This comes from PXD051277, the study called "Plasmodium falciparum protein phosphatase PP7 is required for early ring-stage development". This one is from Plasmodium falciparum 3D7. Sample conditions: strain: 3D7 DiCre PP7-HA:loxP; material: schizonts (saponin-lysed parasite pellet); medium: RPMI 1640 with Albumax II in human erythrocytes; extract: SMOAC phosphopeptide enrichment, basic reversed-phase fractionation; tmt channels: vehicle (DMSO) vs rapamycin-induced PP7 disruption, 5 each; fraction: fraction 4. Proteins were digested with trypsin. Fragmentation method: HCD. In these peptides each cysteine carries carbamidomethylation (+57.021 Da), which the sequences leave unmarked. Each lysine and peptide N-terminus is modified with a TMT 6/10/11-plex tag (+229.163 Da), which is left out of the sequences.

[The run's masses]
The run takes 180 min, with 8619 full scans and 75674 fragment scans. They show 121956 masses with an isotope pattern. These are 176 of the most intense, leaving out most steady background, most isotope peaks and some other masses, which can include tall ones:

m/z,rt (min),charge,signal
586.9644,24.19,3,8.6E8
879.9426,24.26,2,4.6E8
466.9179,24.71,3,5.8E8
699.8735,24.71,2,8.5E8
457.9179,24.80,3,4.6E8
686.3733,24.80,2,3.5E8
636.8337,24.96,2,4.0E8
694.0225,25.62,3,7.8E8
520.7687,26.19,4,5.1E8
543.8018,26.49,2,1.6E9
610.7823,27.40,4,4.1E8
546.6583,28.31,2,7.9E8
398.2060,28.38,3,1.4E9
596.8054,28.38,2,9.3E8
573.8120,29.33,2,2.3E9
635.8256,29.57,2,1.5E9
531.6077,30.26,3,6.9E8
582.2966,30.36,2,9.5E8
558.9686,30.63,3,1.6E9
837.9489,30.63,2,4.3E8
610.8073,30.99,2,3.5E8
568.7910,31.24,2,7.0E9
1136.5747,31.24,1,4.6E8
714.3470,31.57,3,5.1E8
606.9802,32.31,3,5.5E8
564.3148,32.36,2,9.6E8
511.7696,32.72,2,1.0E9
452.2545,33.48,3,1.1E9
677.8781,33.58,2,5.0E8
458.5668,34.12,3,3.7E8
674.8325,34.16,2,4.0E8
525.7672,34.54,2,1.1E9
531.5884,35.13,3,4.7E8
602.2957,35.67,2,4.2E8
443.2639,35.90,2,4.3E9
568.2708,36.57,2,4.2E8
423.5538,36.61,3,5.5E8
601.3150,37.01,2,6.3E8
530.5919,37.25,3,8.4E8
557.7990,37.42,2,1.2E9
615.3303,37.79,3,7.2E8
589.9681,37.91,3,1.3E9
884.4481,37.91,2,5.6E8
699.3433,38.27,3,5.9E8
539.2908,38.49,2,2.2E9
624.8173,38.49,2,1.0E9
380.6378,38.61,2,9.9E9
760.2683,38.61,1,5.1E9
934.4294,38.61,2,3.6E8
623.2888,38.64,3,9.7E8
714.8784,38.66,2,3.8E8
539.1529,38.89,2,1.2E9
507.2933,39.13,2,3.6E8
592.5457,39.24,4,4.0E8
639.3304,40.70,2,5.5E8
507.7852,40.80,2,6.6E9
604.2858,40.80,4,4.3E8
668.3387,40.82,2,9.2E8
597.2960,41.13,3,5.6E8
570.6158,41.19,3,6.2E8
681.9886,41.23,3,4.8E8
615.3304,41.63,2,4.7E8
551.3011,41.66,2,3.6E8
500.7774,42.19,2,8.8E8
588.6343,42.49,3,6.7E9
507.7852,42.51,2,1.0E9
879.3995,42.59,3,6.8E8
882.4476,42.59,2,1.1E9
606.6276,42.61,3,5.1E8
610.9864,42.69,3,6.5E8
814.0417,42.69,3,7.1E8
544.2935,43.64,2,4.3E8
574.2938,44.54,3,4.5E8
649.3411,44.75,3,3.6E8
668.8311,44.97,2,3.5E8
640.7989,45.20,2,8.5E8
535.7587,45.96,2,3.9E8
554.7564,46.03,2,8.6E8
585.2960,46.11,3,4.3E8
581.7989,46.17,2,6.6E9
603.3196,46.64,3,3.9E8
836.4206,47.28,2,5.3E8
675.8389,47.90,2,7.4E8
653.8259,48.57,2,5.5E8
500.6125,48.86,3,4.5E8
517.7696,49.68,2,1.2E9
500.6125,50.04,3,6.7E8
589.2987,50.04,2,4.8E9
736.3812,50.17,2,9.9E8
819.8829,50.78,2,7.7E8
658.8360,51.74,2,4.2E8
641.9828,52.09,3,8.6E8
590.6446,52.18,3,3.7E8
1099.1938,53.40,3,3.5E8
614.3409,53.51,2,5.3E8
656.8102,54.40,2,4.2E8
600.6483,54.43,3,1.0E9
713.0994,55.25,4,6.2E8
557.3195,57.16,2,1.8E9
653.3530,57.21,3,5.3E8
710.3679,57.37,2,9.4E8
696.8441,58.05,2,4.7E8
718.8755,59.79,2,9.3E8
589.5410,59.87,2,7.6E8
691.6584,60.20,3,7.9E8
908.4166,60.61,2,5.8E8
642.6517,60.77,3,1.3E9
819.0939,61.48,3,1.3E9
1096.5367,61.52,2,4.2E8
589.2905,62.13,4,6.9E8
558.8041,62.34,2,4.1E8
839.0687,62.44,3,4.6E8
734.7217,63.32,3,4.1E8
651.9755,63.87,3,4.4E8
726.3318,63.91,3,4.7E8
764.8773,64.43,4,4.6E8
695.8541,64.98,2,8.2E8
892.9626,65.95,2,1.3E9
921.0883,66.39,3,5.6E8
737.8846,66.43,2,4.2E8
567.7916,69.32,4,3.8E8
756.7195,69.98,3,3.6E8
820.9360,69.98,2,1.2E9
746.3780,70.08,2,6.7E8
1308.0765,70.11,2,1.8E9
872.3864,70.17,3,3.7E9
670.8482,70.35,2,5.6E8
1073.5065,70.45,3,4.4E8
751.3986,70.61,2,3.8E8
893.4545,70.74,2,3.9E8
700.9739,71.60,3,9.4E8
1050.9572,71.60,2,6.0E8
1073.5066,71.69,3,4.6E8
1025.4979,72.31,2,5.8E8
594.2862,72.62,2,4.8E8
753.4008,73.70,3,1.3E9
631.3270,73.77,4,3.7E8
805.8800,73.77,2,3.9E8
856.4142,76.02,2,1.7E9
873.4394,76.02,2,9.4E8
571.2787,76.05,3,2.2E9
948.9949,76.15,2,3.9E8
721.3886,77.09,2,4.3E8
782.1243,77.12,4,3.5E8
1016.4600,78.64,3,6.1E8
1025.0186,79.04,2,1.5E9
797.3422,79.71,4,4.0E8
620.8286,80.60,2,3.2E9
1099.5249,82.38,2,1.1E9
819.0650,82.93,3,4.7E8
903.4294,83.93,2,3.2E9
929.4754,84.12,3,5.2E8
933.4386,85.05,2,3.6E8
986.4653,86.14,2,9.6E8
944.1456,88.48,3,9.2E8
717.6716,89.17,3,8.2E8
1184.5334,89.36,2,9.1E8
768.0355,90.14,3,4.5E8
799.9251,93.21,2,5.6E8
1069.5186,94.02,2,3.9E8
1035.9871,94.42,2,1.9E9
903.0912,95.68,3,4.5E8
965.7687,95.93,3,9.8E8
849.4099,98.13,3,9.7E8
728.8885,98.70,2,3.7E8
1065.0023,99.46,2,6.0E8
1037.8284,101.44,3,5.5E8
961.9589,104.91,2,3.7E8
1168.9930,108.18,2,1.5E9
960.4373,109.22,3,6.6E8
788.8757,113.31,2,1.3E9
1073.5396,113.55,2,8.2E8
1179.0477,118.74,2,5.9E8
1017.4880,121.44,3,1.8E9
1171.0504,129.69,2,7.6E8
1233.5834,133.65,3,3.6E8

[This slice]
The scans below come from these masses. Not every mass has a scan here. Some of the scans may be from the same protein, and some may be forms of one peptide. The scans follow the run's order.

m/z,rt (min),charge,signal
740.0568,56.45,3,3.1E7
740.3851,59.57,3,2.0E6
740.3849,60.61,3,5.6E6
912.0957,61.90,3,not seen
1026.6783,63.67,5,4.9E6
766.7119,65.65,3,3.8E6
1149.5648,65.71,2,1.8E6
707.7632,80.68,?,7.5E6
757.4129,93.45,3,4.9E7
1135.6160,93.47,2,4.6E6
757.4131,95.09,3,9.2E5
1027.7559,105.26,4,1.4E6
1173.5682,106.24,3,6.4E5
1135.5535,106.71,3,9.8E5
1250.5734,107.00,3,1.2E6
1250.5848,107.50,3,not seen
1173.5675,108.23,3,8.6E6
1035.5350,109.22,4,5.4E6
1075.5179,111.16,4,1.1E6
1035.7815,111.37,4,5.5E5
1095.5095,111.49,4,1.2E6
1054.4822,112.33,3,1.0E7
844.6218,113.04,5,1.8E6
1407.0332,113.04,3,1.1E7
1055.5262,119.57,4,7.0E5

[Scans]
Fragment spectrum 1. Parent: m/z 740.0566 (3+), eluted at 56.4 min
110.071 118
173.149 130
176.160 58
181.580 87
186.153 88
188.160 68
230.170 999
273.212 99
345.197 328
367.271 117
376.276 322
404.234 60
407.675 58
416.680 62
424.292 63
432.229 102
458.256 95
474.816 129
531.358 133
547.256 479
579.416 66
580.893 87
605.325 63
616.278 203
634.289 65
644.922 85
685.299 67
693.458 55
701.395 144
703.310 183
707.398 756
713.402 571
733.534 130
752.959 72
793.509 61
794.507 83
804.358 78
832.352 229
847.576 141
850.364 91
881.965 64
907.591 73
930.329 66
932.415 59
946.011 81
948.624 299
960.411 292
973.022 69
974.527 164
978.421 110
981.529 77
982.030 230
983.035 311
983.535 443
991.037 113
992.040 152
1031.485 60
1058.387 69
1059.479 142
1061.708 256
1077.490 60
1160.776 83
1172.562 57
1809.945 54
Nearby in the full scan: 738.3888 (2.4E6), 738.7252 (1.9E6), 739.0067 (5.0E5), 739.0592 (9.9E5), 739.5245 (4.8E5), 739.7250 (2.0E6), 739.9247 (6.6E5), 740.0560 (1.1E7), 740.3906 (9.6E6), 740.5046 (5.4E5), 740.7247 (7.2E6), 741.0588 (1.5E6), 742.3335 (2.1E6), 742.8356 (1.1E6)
Interpretation: DSDSS[Phospho]EQVLTNKK - 0.70; else DSDS[Phospho]SEQVLTNKK - 0.30
Fragment ions (best match):
intact tag 230.17
b1 345.20
y2^2 367.27
y1 376.28
a2 404.23
y3^2 424.29
b2 432.23
y4^2 474.82
y5^2 531.36
b3 547.26
y6^2 580.89
b4-18 616.28
b4 634.29
y7^2 644.92
b5-98 703.31
parent-98^3 707.40
y2 733.53
b6-98 832.35
y3 847.58
b6 930.33
y4 948.62
b7-98 960.41
b7 1058.39
b8-98 1059.48
y5 1061.71
y6 1160.78
b9-98 1172.56

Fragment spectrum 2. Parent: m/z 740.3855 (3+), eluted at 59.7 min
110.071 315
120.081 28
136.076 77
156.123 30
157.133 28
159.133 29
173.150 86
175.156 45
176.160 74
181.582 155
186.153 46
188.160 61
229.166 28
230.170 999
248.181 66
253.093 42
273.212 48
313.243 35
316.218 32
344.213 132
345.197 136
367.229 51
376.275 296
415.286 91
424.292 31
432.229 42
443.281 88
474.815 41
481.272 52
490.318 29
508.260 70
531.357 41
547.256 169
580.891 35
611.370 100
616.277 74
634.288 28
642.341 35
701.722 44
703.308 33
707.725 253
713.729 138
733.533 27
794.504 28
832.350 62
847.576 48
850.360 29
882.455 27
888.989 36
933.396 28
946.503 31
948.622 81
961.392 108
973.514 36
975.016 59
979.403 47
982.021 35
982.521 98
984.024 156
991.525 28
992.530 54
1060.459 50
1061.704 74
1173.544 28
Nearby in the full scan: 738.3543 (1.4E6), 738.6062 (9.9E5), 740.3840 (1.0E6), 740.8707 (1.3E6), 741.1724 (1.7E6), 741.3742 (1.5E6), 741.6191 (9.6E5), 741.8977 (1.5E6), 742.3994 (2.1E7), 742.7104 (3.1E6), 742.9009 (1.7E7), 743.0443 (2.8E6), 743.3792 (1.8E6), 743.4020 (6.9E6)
Interpretation: DSDSS[Phospho]EQ[Deamidated]VLTNKK - 0.90
Fragment ions:
intact tag 230.17
b1 345.20
y1 376.28
y3^2 424.29
b2 432.23
y4^2 474.82
y5^2 531.36
b3 547.26
y6^2 580.89
b4-18 616.28
b4 634.29
b5-98 703.31
parent-98^3 707.73
y2 733.53
b6-98 832.35
y3 847.58
y12-98^2 888.99
y4 948.62
b7-98 961.39
b8-98 1060.46
y5 1061.70
b9-98 1173.54

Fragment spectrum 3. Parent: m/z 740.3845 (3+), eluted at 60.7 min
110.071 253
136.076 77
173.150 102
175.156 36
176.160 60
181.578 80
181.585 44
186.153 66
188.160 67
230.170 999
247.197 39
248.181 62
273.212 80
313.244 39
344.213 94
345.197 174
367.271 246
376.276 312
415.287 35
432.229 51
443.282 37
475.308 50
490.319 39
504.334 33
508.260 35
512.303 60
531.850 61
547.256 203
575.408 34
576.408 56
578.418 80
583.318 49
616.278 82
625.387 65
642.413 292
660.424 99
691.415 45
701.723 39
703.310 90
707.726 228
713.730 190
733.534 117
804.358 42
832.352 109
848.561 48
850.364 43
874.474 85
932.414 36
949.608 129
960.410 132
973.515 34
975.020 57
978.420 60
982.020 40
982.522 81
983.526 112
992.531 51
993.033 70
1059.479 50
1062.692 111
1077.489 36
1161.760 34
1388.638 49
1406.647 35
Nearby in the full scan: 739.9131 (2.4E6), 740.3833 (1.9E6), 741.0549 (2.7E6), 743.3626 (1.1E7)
The same precursor as scan 2. A modification may sit on another residue here, which would move the fragments between the two sites. The peaks in common include scan 2's b1, b2, b3, y1 and y2.
Interpretation: DSDSSEQVLT[Phospho]N[Deamidated]KK - 0.90
Fragment ions:
intact tag 230.17
b1 345.20
y2^2 367.27
y1 376.28
b2 432.23
b3 547.26
b4-18 616.28
b5-18 703.31
parent-98^3 707.73
y2 733.53
b6-18 832.35
y3 848.56
b6 850.36
b7-18 960.41
b7 978.42
b8-18 1059.48
b8 1077.49
b11-98 1388.64

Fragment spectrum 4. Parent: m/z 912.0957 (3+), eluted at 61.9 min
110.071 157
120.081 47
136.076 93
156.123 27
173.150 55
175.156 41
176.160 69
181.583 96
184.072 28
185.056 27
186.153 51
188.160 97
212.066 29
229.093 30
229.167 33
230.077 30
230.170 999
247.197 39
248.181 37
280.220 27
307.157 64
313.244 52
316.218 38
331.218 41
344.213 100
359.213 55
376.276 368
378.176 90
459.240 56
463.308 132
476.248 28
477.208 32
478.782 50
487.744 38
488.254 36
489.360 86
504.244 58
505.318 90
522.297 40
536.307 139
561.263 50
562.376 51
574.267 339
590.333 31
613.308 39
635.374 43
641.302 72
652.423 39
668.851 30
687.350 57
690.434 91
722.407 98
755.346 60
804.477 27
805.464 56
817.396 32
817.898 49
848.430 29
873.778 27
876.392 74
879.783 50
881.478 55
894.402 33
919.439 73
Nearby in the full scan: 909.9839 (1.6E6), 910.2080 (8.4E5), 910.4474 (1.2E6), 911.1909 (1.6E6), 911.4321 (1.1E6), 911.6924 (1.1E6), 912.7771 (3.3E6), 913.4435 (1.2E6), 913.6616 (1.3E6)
Interpretation: no reliable match

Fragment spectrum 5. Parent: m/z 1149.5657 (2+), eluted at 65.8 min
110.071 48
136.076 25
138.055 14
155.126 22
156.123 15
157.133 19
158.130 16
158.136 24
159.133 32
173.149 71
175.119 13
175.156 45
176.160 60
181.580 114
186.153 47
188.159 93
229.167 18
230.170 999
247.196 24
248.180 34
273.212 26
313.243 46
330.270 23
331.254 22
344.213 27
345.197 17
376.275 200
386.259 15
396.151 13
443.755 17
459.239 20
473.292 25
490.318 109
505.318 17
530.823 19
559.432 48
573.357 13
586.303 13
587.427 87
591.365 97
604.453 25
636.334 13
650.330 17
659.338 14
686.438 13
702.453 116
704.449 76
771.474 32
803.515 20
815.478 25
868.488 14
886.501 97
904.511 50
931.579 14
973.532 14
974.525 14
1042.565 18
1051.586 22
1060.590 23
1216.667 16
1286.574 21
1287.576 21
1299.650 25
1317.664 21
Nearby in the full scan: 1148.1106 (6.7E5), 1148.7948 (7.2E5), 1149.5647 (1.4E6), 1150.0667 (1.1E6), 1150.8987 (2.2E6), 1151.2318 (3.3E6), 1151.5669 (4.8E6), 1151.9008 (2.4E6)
Interpretation: KDS[Phospho]DSS[Phospho]EQVLTNK - 0.85; else KDSDS[Phospho]S[Phospho]EQVLTNK - 0.10; else KDS[Phospho]DS[Phospho]SEQVLTNK - 0.05
Fragment ions (best match):
intact tag 230.17
y1 376.28
y2-17 473.29
y2 490.32
a1 559.43
y3-18 573.36
b1 587.43
y3 591.37
y4-18 686.44
b2 702.45
y4 704.45
b3-98 771.47
y5 803.52
b4-98 886.50
y6 931.58
b5-98 973.53
y9-98 1216.67

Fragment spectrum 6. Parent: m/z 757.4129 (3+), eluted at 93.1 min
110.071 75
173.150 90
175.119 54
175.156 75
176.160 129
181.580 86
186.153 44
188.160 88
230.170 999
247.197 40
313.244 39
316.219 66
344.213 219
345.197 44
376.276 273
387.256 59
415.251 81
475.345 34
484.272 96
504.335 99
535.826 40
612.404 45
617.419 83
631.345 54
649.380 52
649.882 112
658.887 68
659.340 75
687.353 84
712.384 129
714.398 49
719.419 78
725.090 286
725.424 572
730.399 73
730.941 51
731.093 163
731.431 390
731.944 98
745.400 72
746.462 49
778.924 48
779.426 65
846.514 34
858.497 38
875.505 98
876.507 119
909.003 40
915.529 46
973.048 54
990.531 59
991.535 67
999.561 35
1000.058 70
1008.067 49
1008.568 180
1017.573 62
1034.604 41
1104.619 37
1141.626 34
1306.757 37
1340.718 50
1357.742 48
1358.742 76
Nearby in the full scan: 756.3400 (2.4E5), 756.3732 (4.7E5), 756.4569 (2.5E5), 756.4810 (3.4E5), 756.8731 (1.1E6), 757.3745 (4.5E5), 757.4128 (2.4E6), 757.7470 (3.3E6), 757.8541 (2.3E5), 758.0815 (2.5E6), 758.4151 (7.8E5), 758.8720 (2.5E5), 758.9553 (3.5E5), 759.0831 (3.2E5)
Interpretation: NAS[Phospho]LDKIDEELQK - 0.99
Fragment ions:
intact tag 230.17
a1 316.22
b1 344.21
y1 376.28
a2 387.26
b2 415.25
b3-98 484.27
y2 504.34
y3 617.42
b8-98^2 649.38
b5-98 712.38
y8^2 730.94
y4 746.46
y5 875.51
y6 990.53
y6 M+1 991.54

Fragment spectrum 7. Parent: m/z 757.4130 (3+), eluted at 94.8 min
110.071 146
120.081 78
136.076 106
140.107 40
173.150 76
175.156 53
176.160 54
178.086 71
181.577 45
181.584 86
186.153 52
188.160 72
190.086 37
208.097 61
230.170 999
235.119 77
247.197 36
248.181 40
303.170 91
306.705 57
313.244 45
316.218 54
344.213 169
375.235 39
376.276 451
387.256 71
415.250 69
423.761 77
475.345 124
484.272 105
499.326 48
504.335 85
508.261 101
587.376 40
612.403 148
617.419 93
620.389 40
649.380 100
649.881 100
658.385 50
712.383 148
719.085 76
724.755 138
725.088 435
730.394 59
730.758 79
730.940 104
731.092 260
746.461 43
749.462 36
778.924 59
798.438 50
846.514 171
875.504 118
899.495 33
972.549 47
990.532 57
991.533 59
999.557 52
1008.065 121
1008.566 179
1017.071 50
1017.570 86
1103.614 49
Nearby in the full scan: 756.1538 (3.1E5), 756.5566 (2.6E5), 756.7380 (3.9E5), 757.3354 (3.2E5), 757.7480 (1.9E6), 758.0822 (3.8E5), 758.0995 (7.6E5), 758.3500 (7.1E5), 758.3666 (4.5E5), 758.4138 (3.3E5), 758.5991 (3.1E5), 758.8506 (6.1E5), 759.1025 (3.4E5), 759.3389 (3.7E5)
Same precursor as scan 6, but 2 min later. The peaks in common include that scan's b2, y1, y2, y3, y4, y5, y6 and y8^2.
Interpretation: NAS[Phospho]LDKIDEELQK - 0.99
Fragment ions:
intact tag 230.17
a1 316.22
b1 344.21
y1 376.28
a2 387.26
b2 415.25
b3-98 484.27
y2 504.34
y3 617.42
b8-98^2 649.38
b8-98^2 M+1 649.88
b5-98 712.38
parent-98^3 724.76
y8^2 730.94
y4 746.46
y5 875.50
y6 990.53
y6 M+1 991.53
y7 1103.61

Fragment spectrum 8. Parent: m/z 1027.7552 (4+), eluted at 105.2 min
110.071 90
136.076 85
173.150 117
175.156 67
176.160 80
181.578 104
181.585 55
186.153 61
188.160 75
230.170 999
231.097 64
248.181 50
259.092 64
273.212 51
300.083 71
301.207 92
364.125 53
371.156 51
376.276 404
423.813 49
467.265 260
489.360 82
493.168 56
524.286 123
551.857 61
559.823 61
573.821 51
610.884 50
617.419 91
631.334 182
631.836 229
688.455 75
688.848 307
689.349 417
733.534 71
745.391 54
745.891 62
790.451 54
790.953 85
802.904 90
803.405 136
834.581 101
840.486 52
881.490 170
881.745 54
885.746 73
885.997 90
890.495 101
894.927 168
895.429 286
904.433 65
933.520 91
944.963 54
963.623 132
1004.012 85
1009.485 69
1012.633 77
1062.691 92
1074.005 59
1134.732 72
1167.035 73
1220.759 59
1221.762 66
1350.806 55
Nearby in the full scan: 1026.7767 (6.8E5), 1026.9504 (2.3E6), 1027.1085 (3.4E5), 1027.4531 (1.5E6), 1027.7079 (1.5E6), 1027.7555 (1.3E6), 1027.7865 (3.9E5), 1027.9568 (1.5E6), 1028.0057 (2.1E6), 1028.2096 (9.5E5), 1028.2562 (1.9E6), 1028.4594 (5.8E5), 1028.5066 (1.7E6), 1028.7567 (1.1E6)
Interpretation: ACKN[Deamidated]NVDDLDS[Phospho]DVEEADVTEESAVETKK - 0.90
Fragment ions:
intact tag 230.17
a1 273.21
b1 301.21
y1 376.28
b4^2 467.27
b5^2 524.29
b6^2 573.82
y7^2 610.88
b7^2 631.33
b7^2 M+1 631.84
b8^2 688.85
b8^2 M+1 689.35
y2 733.53
b9^2 745.39
b9^2 M+1 745.89
y10^2 790.45
y10^2 M+1 790.95
b10^2 802.90
b10^2 M+1 803.41
y3 834.58
b12-98^2 894.93
b12-98^2 M+1 895.43
b4 933.52
y4 963.62
y5 1062.69
y7 1220.76
y7 M+1 1221.76

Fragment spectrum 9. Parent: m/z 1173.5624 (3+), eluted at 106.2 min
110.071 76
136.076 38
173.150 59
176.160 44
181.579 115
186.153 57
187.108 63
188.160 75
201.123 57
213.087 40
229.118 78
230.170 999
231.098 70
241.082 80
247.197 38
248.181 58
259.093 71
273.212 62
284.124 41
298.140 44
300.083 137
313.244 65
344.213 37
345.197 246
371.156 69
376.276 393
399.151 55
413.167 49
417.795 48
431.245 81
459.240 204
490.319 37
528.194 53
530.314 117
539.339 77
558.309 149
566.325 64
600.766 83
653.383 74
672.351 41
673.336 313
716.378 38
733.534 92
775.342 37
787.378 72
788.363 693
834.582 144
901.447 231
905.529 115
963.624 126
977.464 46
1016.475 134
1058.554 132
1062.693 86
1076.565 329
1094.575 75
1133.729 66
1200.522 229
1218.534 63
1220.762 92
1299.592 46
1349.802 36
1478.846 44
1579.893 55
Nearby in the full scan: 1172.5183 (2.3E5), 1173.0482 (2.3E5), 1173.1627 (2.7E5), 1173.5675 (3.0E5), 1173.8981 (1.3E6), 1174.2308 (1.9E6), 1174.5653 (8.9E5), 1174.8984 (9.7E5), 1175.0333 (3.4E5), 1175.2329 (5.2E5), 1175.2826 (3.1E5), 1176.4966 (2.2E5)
Relative to scan 8, this peptide measures about 589.33 Da lighter. The peaks in common include scan 8's y1, y2, y3, y4, y5 and y7.
Interpretation: NNVDDLDS[Phospho]DVEEADVTEESAVETKK - 0.90; else NNVDDLDSDVEEADVT[Phospho]EESAVETKK - 0.05
Fragment ions (best match):
intact tag 230.17
b1 344.21
y1 376.28
y3^2 417.80
b4 672.35
y2 733.53
b5 787.38
y3 834.58
y4 963.62
y5 1062.69
y6 1133.73
y7 1220.76
y8 1349.80
y9 1478.85
y10 1579.89

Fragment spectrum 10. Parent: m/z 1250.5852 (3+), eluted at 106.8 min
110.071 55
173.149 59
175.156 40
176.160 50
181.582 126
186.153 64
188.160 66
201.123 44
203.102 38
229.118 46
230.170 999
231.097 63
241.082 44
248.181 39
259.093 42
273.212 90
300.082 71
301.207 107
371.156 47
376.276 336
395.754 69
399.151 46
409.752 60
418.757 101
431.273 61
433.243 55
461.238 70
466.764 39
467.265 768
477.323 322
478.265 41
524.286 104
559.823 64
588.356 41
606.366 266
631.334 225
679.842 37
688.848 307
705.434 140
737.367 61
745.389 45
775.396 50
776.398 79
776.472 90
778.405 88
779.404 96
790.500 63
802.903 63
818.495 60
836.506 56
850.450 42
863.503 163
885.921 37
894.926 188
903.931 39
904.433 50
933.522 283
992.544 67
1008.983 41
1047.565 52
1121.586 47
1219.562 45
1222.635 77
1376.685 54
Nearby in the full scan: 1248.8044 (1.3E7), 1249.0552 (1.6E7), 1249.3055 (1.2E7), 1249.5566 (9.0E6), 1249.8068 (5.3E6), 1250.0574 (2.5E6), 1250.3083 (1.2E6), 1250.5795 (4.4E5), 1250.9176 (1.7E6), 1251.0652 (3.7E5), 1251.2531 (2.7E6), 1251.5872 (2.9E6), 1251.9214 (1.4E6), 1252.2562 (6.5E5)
Interpretation: ACKNNVDDLDS[Phospho]DVEEADVTEESAVETK - 0.95
Fragment ions:
intact tag 230.17
a1 273.21
b1 301.21
y1 376.28
b3^2 409.75
a2 433.24
b2 461.24
y2 477.32
y3-18 588.36
y3 606.37
b8-17^2 679.84
y4 705.43
y12-18^2 745.39
y5 776.47
a3 790.50
b3 818.50
y6 863.50
y7 992.54
y8 1121.59
y9 1222.64

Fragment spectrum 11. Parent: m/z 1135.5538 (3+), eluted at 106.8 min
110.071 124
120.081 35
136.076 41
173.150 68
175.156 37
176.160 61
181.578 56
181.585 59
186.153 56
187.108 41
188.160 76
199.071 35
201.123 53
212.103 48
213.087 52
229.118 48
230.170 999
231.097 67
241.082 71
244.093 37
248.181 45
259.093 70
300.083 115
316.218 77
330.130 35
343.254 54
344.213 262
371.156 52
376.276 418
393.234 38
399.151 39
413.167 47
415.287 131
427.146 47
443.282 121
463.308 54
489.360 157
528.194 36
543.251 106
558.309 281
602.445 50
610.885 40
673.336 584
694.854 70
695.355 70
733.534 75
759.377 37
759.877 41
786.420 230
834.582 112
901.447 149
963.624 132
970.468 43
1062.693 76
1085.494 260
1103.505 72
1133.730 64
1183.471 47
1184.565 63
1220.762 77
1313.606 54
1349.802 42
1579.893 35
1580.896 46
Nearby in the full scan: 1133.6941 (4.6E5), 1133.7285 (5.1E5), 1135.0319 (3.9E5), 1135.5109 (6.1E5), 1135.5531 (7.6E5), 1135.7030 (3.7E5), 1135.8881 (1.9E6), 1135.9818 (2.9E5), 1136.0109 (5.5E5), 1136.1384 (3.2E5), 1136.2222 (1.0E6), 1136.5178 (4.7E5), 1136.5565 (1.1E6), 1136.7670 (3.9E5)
Against scan 9, the neutral mass is about 114.03 Da lighter. Shared peaks include that scan's y2, y3, y4, y5, y6, y7, y8 and y10. Moved by the same mass: that scan's b5 to 673.34 (b4 here).
Interpretation: NVDDLDS[Phospho]DVEEADVTEESAVETKK - 0.99
Fragment ions:
internal-VT 201.12
internal-TE-18 213.09
internal-DL 229.12
intact tag 230.17
internal-TE 231.10
internal-EE-18 241.08
internal-EE 259.09
a1 316.22
internal-VDD 330.13
b1 344.21
y1 376.28
a2 415.29
b2 443.28
b3 558.31
y7^2 610.89
b4 673.34
y2 733.53
b5 786.42
y3 834.58
b6 901.45
y4 963.62
b7-98 970.47
y5 1062.69
b8-98 1085.49
y6 1133.73
b8 1183.47
b9-98 1184.57
y7 1220.76
b10-98 1313.61
y8 1349.80
y10 1579.89
y10 M+1 1580.90

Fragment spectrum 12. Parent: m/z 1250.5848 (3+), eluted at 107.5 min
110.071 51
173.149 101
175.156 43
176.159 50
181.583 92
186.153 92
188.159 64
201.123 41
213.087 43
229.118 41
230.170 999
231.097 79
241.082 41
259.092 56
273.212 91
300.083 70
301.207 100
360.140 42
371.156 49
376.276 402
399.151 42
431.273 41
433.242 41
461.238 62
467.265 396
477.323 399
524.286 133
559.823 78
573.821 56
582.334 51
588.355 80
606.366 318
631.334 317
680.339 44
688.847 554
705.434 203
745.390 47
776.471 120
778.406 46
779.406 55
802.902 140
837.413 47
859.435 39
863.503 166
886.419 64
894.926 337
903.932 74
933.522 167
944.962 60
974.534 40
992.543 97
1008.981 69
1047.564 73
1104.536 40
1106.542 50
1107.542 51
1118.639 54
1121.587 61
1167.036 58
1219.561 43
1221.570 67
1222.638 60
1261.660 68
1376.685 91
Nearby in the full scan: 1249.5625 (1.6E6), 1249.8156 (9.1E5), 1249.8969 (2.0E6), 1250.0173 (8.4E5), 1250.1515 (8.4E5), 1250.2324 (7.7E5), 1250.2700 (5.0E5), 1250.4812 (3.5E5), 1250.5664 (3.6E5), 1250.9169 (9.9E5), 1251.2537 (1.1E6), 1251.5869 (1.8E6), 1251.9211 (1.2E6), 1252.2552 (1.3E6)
The same precursor as scan 10. The peaks in common include that scan's y2, y3, y4, y5, y6, y7, y8 and y9.
Interpretation: ACKNNVDDLDS[Phospho]DVEEADVTEESAVETK - 0.85
Fragment ions:
intact tag 230.17
a1 273.21
b1 301.21
internal-TEE 360.14
y1 376.28
a2 433.24
b2 461.24
y2 477.32
y3-18 588.36
y3 606.37
y4 705.43
y5 776.47
y6 863.50
y7-18 974.53
y7 992.54
y8 1121.59
y9 1222.64

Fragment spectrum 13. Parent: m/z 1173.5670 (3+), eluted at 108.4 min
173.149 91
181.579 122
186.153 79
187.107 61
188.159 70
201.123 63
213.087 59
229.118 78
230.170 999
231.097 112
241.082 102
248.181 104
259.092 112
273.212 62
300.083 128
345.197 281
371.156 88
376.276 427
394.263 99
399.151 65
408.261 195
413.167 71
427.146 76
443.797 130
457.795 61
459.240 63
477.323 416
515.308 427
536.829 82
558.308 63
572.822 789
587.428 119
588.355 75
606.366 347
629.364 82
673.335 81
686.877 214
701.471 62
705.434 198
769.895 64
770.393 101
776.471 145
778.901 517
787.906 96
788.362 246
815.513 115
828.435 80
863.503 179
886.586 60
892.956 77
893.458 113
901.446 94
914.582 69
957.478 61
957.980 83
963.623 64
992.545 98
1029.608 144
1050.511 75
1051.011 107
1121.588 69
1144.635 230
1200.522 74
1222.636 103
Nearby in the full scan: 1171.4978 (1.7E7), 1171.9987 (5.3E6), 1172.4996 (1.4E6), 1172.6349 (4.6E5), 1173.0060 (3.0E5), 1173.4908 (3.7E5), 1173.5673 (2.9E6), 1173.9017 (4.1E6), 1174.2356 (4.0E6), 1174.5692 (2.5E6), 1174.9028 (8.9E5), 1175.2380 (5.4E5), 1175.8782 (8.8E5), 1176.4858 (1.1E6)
Compared with scan 12, the neutral mass is about 231.05 Da lighter. Shared peaks include that scan's y2, y3, y4, y5, y6, y7, y8 and y9.
Interpretation: KNNVDDLDS[Phospho]DVEEADVTEESAVETK - 0.99
Fragment ions:
internal-VT 201.12
internal-TE-18 213.09
internal-DL 229.12
intact tag 230.17
internal-TE 231.10
internal-EE-18 241.08
internal-EE 259.09
y1 376.28
b3^2 408.26
b4^2 457.80
y2 477.32
b5^2 515.31
b6^2 572.82
b1 587.43
y3-18 588.36
y3 606.37
b7^2 629.36
b8^2 686.88
b2 701.47
y4 705.43
y5 776.47
b10-98^2 778.90
b3 815.51
b11-98^2 828.44
y6 863.50
a4 886.59
b12-98^2 892.96
b12-98^2 M+1 893.46
b4 914.58
b13-98^2 957.48
b13-98^2 M+1 957.98
y7 992.55
b5 1029.61
b15-98^2 1050.51
b15-98^2 M+1 1051.01
y8 1121.59
b6 1144.64
y9 1222.64

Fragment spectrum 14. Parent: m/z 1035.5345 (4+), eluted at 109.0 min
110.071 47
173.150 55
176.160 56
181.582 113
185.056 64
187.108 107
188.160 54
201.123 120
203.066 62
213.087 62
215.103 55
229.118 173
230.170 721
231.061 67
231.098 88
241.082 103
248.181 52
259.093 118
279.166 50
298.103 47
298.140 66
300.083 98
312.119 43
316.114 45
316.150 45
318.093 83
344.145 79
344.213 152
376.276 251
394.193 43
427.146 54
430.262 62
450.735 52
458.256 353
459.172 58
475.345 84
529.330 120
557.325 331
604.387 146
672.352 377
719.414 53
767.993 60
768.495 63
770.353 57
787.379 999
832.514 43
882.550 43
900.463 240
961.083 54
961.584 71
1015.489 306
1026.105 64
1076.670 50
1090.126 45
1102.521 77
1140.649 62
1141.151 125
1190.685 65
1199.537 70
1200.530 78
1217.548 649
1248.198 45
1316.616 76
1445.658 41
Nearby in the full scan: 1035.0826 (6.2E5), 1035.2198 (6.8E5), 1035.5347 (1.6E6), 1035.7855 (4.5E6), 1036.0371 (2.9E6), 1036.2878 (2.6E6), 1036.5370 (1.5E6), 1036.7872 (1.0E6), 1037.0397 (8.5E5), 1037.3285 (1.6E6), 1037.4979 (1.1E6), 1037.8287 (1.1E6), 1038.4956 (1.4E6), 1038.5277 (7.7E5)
Compared with scan 9, this peptide measures about 620.44 Da heavier. Shared peaks include that scan's b1, b4, b5 and y1.
Interpretation: NNVDDLDSDVEEADVTEESAVETKKDEVK - 0.99
Fragment ions:
internal-DS-18 185.06
internal-VD-28 187.11
internal-VT 201.12
internal-DS 203.07
internal-TE-18 213.09
internal-VD 215.10
internal-DL 229.12
intact tag 230.17
internal-DD 231.06
internal-TE 231.10
internal-EE-18 241.08
internal-EE 259.09
internal-EAD-18 298.10
internal-LDS-18 298.14
internal-DSD-18 300.08
internal-EAD 316.11
internal-LDS 316.15
internal-DSD 318.09
internal-DDL 344.15
b1 344.21
y1 376.28
a2 430.26
b2 458.26
internal-DDLD 459.17
y2 475.35
a3 529.33
b3 557.33
y3 604.39
b4 672.35
y4 719.41
y7^2 767.99
y7^2 M+1 768.50
b5-17 770.35
b5 787.38
y8^2 832.51
b6 900.46
y11^2 961.08
y11^2 M+1 961.58
b7 1015.49
y5 1076.67
y13^2 1090.13
b8 1102.52
y14^2 1140.65
y14^2 M+1 1141.15
b9-18 1199.54
b9-17 1200.53
b9 1217.55
b10 1316.62
b11 1445.66

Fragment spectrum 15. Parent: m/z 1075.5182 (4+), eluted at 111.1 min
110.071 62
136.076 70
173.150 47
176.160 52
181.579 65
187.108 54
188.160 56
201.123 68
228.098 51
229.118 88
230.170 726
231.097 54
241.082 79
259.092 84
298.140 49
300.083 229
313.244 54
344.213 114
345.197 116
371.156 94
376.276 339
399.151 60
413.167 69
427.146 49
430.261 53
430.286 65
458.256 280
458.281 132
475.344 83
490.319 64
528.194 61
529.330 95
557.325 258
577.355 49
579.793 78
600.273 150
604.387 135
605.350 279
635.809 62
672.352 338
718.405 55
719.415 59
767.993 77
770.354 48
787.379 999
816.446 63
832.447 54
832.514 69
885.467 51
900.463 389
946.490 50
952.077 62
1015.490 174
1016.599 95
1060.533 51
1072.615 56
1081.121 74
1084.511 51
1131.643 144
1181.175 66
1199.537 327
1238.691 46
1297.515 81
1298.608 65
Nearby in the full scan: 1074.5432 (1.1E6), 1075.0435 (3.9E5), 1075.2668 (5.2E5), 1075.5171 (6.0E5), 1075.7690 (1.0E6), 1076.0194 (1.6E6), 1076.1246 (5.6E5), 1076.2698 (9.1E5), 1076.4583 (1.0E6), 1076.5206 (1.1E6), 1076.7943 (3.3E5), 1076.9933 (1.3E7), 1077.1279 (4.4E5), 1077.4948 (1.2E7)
Against scan 14, this peptide measures about 159.93 Da heavier. Recurring here: scan 14's b6, b7, y1, y2, y3, y4, y7^2 and y8^2.
Interpretation: NNVDDLDS[Phospho]DVEEADVTEES[Phospho]AVETKKDEVK - 0.98
Fragment ions:
internal-VT 201.12
internal-DL 229.12
intact tag 230.17
internal-TE 231.10
internal-EE-18 241.08
internal-EE 259.09
b1 344.21
y1 376.28
a2 430.26
b2 458.26
y2 475.34
a3 529.33
b3 557.33
y3 604.39
b4 672.35
y4 719.42
y7^2 767.99
b5-17 770.35
b5 787.38
y8^2 832.51
b6 900.46
y11-98^2 952.08
b7 1015.49
y12-98^2 1016.60
y13-98^2 1081.12
b8-98 1084.51
y14-98^2 1131.64
y15-98^2 1181.18
b9-98 1199.54
y16-98^2 1238.69
b9 1297.52
b10-98 1298.61

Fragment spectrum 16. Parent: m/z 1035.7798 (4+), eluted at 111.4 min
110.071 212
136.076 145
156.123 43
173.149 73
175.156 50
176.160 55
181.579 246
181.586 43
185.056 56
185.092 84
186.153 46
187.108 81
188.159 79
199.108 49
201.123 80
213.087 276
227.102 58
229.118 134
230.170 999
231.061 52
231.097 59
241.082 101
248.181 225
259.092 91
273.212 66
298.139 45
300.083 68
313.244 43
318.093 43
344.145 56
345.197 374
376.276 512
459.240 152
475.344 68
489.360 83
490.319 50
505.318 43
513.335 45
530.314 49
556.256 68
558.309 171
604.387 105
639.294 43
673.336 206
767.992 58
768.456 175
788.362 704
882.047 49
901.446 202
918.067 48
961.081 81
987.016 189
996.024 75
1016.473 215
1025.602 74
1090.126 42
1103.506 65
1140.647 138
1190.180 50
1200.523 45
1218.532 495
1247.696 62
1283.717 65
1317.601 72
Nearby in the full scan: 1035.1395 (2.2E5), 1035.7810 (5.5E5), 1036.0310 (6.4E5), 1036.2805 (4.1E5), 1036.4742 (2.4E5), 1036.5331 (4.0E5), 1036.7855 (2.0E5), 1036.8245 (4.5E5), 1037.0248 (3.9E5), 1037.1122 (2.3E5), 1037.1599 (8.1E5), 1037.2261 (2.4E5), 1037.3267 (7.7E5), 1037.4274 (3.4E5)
Compared with scan 14, the neutral mass is about 0.98 Da heavier. Recurring here: scan 14's y1, y2, y3, y7^2, y11^2, y13^2 and y14^2. Moved by the same mass: scan 14's b1 to 345.20, b2 to 459.24, b3 to 558.31, b4 to 673.34, b5 to 788.36.
Interpretation: N[Deamidated]NVDDLDSDVEEADVTEESAVETKKDEVK - 0.95
Fragment ions:
internal-VT 201.12
internal-TE-18 213.09
internal-DL 229.12
intact tag 230.17
internal-DD 231.06
internal-TE 231.10
internal-EE-18 241.08
internal-EE 259.09
internal-DSD-18 300.08
internal-DSD 318.09
internal-DDL 344.15
b1 345.20
y1 376.28
b2 459.24
y2 475.34
a3 530.31
b3 558.31
y3 604.39
b4 673.34
y7^2 767.99
b5 788.36
y9^2 882.05
b6 901.45
y11^2 961.08
b7 1016.47
y12^2 1025.60
y13^2 1090.13
b8 1103.51
y14^2 1140.65
y15^2 1190.18
b9-18 1200.52
b9 1218.53
y16^2 1247.70
b10 1317.60

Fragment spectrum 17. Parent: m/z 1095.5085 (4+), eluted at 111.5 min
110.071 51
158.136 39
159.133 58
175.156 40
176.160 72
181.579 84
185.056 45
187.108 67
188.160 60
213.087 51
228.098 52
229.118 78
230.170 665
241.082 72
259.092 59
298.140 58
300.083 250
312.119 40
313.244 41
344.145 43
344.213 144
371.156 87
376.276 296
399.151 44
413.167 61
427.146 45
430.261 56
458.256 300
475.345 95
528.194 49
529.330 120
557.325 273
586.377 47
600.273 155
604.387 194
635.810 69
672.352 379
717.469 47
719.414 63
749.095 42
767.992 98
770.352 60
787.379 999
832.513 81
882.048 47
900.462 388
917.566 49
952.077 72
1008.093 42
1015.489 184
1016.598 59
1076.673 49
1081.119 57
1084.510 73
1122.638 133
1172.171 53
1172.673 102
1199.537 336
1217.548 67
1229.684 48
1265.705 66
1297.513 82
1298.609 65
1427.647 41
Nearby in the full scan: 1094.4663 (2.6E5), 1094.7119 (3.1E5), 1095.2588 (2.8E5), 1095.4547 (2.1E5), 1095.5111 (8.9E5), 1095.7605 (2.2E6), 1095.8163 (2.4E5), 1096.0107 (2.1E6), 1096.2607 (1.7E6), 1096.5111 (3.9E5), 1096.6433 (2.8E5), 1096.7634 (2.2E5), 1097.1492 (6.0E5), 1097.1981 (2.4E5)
Relative to scan 15, the neutral mass is about 79.96 Da heavier. The peaks in common include that scan's b7, b9, y1, y2, y3, y4, y7^2 and y8^2.
Interpretation: NNVDDLDS[Phospho]DVEEADVT[Phospho]EES[Phospho]AVETKKDEVK - 0.98
Fragment ions:
internal-DL 229.12
intact tag 230.17
internal-EE-18 241.08
internal-EE 259.09
internal-DDL 344.15
b1 344.21
y1 376.28
a2 430.26
b2 458.26
y2 475.35
a3 529.33
b3 557.33
y3-18 586.38
y3 604.39
b4 672.35
y6^2 717.47
y4 719.41
y7^2 767.99
b5-17 770.35
b5 787.38
y8^2 832.51
y9^2 882.05
b6 900.46
y10^2 917.57
y11-98^2 952.08
b7 1015.49
y12-98^2 1016.60
y5 1076.67
y13-98^2 1081.12
b8-98 1084.51
b9-98 1199.54
b9 1297.51
b10-98 1298.61
b11-98 1427.65

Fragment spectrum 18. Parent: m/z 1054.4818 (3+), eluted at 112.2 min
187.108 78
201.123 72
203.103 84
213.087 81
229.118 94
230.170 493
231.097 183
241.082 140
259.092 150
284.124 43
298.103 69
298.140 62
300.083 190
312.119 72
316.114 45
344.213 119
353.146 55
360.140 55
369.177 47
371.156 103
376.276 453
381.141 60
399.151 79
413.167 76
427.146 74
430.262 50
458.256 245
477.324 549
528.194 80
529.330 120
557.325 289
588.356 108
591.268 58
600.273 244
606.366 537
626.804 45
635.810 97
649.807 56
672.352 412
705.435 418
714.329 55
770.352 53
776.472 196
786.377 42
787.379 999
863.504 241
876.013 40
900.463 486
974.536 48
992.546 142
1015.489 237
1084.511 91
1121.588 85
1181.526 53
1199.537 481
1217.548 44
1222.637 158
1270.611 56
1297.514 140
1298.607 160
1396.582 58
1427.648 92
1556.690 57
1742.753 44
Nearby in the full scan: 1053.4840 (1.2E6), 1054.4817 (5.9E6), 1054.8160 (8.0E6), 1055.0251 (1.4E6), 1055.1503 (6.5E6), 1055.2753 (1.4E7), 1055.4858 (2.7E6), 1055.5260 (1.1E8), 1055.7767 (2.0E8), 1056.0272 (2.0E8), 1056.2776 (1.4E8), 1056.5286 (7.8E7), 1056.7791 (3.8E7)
Against scan 9, this peptide measures about 357.24 Da lighter. The peaks in common include that scan's b1, b4, b5 and y1. Moved by the same mass: that scan's y5 to 705.44 (y4 here), y6 to 776.47 (y5 here), y7 to 863.50 (y6 here), y8 to 992.55 (y7 here), y9 to 1121.59 (y8 here).
Interpretation: NNVDDLDS[Phospho]DVEEADVTEESAVETK - 0.99
Fragment ions:
internal-VT 201.12
internal-TE-28 203.10
internal-TE-18 213.09
internal-DL 229.12
intact tag 230.17
internal-TE 231.10
internal-EE-18 241.08
internal-EE 259.09
internal-EAD-18 298.10
internal-EAD 316.11
b1 344.21
internal-TEE 360.14
y1 376.28
a2 430.26
b2 458.26
y2 477.32
a3 529.33
b3 557.33
y3-18 588.36
y3 606.37
b4 672.35
y4 705.44
b5-17 770.35
y5 776.47
b5 787.38
y6 863.50
b6 900.46
y7-18 974.54
y7 992.55
b7 1015.49
b8-98 1084.51
y8 1121.59
b9-98 1199.54
y9 1222.64
b9 1297.51
b10-98 1298.61
b10 1396.58
b11-98 1427.65
b12-98 1556.69
b14-98 1742.75

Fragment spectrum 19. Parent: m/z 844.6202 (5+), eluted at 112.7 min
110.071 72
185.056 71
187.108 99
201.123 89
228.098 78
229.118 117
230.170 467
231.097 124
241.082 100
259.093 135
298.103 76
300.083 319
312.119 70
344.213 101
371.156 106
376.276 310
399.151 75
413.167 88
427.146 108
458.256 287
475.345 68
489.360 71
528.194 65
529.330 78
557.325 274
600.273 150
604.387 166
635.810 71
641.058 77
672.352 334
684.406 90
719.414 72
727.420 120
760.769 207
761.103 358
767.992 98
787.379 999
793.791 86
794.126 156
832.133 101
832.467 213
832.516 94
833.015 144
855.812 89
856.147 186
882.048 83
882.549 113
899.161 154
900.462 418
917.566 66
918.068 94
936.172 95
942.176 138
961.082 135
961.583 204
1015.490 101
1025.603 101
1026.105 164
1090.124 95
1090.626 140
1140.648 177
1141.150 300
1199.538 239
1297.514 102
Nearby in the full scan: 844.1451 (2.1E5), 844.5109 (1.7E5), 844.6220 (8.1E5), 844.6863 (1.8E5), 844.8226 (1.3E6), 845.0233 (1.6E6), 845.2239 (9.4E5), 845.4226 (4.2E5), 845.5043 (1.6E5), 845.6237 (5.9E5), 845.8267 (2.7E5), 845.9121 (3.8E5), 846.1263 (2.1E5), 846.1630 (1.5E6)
Relative to scan 15, the neutral mass is about 79.98 Da lighter. Shared peaks include scan 15's b7, b9, y1, y2, y3, y4, y7^2 and y8^2.
Interpretation: NNVDDLDS[Phospho]DVEEADVTEESAVETKKDEVK - 0.99
Fragment ions:
internal-VT 201.12
internal-DL 229.12
intact tag 230.17
internal-TE 231.10
internal-EE-18 241.08
internal-EE 259.09
b1 344.21
y1 376.28
b2 458.26
y2 475.35
a3 529.33
b3 557.33
y3 604.39
y11^3 641.06
b4 672.35
y4 719.41
y14^3 760.77
y14^3 M+1 761.10
y7^2 767.99
b5 787.38
y15^3 793.79
y15^3 M+1 794.13
y16^3 832.13
y16^3 M+1 832.47
y8^2 832.52
y8^2 M+1 833.02
y17^3 855.81
y17^3 M+1 856.15
y9^2 882.05
y9^2 M+1 882.55
b6 900.46
y10^2 917.57
y10^2 M+1 918.07
y11^2 961.08
y11^2 M+1 961.58
b7 1015.49
y12^2 1025.60
y12^2 M+1 1026.11
y13^2 1090.12
y13^2 M+1 1090.63
y14^2 1140.65
y14^2 M+1 1141.15
b9-98 1199.54
b9 1297.51

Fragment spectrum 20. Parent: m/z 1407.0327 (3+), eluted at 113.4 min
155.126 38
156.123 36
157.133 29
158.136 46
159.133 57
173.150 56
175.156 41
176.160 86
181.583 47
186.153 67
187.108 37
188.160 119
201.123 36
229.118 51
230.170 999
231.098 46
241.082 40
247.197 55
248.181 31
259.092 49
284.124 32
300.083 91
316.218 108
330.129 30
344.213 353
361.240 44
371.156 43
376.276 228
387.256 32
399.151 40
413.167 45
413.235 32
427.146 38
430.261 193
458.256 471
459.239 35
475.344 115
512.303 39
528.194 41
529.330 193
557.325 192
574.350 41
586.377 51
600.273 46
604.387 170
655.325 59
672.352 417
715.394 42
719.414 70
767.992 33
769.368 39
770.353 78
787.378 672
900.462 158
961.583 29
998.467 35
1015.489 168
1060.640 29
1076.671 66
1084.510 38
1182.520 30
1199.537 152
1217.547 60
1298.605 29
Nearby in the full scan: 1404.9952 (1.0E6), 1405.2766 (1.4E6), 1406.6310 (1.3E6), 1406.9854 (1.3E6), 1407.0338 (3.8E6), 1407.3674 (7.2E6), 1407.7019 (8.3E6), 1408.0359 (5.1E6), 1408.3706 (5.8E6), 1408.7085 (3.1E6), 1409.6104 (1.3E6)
Same neutral mass as scan 19, at another charge. Recurring here: scan 19's b5, b6, b7, y1, y2, y3, y4 and y7^2.
Interpretation: NNVDDLDS[Phospho]DVEEADVTEESAVETKKDEVK - 0.85; else NNVDDLDSDVEEADVTEES[Phospho]AVETKKDEVK - 0.10
Fragment ions (best match):
internal-VT 201.12
internal-DL 229.12
intact tag 230.17
internal-TE 231.10
internal-EE-18 241.08
internal-EE 259.09
a1 316.22
internal-VDD 330.13
b1 344.21
y1 376.28
a2 430.26
b2 458.26
y2 475.34
a3 529.33
b3 557.33
y3-18 586.38
y3 604.39
b4-17 655.33
b4 672.35
y4 719.41
y7^2 767.99
b5-18 769.37
b5-17 770.35
b5 787.38
b6 900.46
b7-17 998.47
b7 1015.49
y5 1076.67
b8-98 1084.51
b9-98 1199.54
b10-98 1298.61

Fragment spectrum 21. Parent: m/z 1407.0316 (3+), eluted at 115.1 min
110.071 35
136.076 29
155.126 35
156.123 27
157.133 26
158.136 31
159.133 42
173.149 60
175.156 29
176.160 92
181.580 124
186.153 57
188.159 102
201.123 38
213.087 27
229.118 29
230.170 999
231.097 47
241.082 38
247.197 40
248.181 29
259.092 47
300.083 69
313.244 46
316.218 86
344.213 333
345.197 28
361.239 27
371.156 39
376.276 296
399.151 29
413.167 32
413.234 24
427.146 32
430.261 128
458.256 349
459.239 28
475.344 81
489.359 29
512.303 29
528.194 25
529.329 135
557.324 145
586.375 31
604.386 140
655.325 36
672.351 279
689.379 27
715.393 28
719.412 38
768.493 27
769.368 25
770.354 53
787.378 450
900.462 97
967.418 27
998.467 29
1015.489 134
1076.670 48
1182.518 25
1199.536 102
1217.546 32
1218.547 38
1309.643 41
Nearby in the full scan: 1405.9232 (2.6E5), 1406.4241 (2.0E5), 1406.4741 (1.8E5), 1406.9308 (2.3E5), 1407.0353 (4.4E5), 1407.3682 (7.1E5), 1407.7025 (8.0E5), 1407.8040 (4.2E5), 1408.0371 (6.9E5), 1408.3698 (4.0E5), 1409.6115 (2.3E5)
Interpretation: NNVDDLDSDVEEADVTEES[Phospho]AVETKKDEVK - 0.35; else NNVDDLDSDVEEADVTEESAVET[Phospho]KKDEVK - 0.20; else NNVDDLDSDVEEADVT[Phospho]EESAVETKKDEVK - 0.15; else NNVDDLDS[Phospho]DVEEADVTEESAVETKKDEVK - 0.15
Fragment ions (best match):
internal-VT 201.12
internal-TE-18 213.09
internal-DL 229.12
intact tag 230.17
internal-TE 231.10
internal-EE-18 241.08
internal-EE 259.09
a1 316.22
b1 344.21
y1 376.28
a2 430.26
b2 458.26
y2 475.34
a3 529.33
b3 557.32
y3-18 586.38
y3 604.39
b4-17 655.33
b4 672.35
y4 719.41
b5-18 769.37
b5-17 770.35
b5 787.38
b6 900.46
b7-17 998.47
b7 1015.49
y5 1076.67
b9-18 1199.54
b9 1217.55
b9 M+1 1218.55

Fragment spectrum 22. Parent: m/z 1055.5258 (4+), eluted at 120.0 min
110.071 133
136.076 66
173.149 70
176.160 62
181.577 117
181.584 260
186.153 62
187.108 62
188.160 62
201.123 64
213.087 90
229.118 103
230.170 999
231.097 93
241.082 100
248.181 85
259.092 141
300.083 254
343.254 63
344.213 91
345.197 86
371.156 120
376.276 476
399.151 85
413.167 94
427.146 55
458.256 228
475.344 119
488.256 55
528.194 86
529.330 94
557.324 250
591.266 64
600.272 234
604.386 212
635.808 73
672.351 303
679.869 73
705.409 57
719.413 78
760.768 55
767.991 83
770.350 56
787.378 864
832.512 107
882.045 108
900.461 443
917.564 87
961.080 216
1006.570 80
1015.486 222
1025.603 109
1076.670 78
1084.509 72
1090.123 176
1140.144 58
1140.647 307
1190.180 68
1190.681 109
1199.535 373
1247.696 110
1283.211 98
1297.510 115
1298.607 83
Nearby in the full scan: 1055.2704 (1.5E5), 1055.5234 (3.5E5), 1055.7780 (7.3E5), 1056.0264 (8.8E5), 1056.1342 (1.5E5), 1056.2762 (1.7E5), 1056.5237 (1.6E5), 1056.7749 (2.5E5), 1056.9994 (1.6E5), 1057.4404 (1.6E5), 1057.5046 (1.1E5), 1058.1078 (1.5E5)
Same neutral mass as scan 20, at another charge, but 7 min later. Recurring here: that scan's b6, b7, y1, y2, y3, y4, y5 and y7^2.
Interpretation: NNVDDLDS[Phospho]DVEEADVTEESAVETKKDEVK - 0.99
Fragment ions:
internal-VT 201.12
internal-TE-18 213.09
internal-DL 229.12
intact tag 230.17
internal-TE 231.10
internal-EE-18 241.08
internal-EE 259.09
b1 344.21
y1 376.28
b2 458.26
y2 475.34
a3 529.33
b3 557.32
y3 604.39
b4 672.35
y4 719.41
y14^3 760.77
y7^2 767.99
b5-17 770.35
b5 787.38
y8^2 832.51
y9^2 882.05
b6 900.46
y10^2 917.56
y11^2 961.08
b7 1015.49
y12^2 1025.60
y5 1076.67
b8-98 1084.51
y13^2 1090.12
y14^2 1140.65
y15^2 1190.18
y15^2 M+1 1190.68
b9-98 1199.54
y16^2 1247.70
y17^2 1283.21
b9 1297.51
b10-98 1298.61

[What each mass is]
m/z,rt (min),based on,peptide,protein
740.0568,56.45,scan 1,DSDSS[Phospho]EQVLTNKK (site uncertain),cAMP-dependent protein kinase catalytic subunit (Q7K6A0)
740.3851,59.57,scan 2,DSDSS[Phospho]EQ[Deamidated]VLTNKK,cAMP-dependent protein kinase catalytic subunit (Q7K6A0)
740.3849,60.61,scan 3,DSDSSEQVLT[Phospho]N[Deamidated]KK,cAMP-dependent protein kinase catalytic subunit (Q7K6A0)
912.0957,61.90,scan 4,unlabelled,-
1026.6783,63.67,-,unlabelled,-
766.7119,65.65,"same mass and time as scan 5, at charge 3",KDS[Phospho]DSS[Phospho]EQVLTNK (site uncertain),cAMP-dependent protein kinase catalytic subunit (Q7K6A0)
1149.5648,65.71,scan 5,KDS[Phospho]DSS[Phospho]EQVLTNK (site uncertain),cAMP-dependent protein kinase catalytic subunit (Q7K6A0)
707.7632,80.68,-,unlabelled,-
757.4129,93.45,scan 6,NAS[Phospho]LDKIDEELQK,Early transcribed membrane protein 5 (A0A5K1K7X4)
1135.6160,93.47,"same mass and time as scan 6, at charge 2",NAS[Phospho]LDKIDEELQK,Early transcribed membrane protein 5 (A0A5K1K7X4)
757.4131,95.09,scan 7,NAS[Phospho]LDKIDEELQK,Early transcribed membrane protein 5 (A0A5K1K7X4)
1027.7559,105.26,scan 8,ACKN[Deamidated]NVDDLDS[Phospho]DVEEADVTEESAVETKK,Early transcribed membrane protein 5 (A0A5K1K7X4)
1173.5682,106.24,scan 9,NNVDDLDS[Phospho]DVEEADVTEESAVETKK (site uncertain),Early transcribed membrane protein 5 (A0A5K1K7X4)
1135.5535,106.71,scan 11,NVDDLDS[Phospho]DVEEADVTEESAVETKK,Early transcribed membrane protein 5 (A0A5K1K7X4)
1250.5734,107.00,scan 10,ACKNNVDDLDS[Phospho]DVEEADVTEESAVETK,Early transcribed membrane protein 5 (A0A5K1K7X4)
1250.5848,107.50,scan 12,ACKNNVDDLDS[Phospho]DVEEADVTEESAVETK,Early transcribed membrane protein 5 (A0A5K1K7X4)
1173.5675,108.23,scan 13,KNNVDDLDS[Phospho]DVEEADVTEESAVETK,Early transcribed membrane protein 5 (A0A5K1K7X4)
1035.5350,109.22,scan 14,NNVDDLDSDVEEADVTEESAVETKKDEVK,Early transcribed membrane protein 5 (A0A5K1K7X4)
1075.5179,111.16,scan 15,NNVDDLDS[Phospho]DVEEADVTEES[Phospho]AVETKKDEVK,Early transcribed membrane protein 5 (A0A5K1K7X4)
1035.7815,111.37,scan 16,N[Deamidated]NVDDLDSDVEEADVTEESAVETKKDEVK,Early transcribed membrane protein 5 (A0A5K1K7X4)
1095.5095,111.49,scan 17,NNVDDLDS[Phospho]DVEEADVT[Phospho]EES[Phospho]AVETKKDEVK,Early transcribed membrane protein 5 (A0A5K1K7X4)
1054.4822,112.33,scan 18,NNVDDLDS[Phospho]DVEEADVTEESAVETK,Early transcribed membrane protein 5 (A0A5K1K7X4)
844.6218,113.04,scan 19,NNVDDLDS[Phospho]DVEEADVTEESAVETKKDEVK,Early transcribed membrane protein 5 (A0A5K1K7X4)
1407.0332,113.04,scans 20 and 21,NNVDDLDS[Phospho]DVEEADVTEESAVETKKDEVK (site uncertain),Early transcribed membrane protein 5 (A0A5K1K7X4)
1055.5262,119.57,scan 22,NNVDDLDS[Phospho]DVEEADVTEESAVETKKDEVK,Early transcribed membrane protein 5 (A0A5K1K7X4)

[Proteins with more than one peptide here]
- Scans 1, 2, 3 and 5: 2 peptides of cAMP-dependent protein kinase catalytic subunit (PF3D7_0934800, Q7K6A0). These scans cover residues 13-26 of its 342 residues.
- Scans 6, 7, 8, 9, 10, 11, 12, 13, 14, 15, 16, 17, 18, 19, 20, 21 and 22: 8 peptides of Early transcribed membrane protein 5 (PF3D7_0532100, A0A5K1K7X4). These scans cover residues 92-104 and 142-173 of its 181 residues.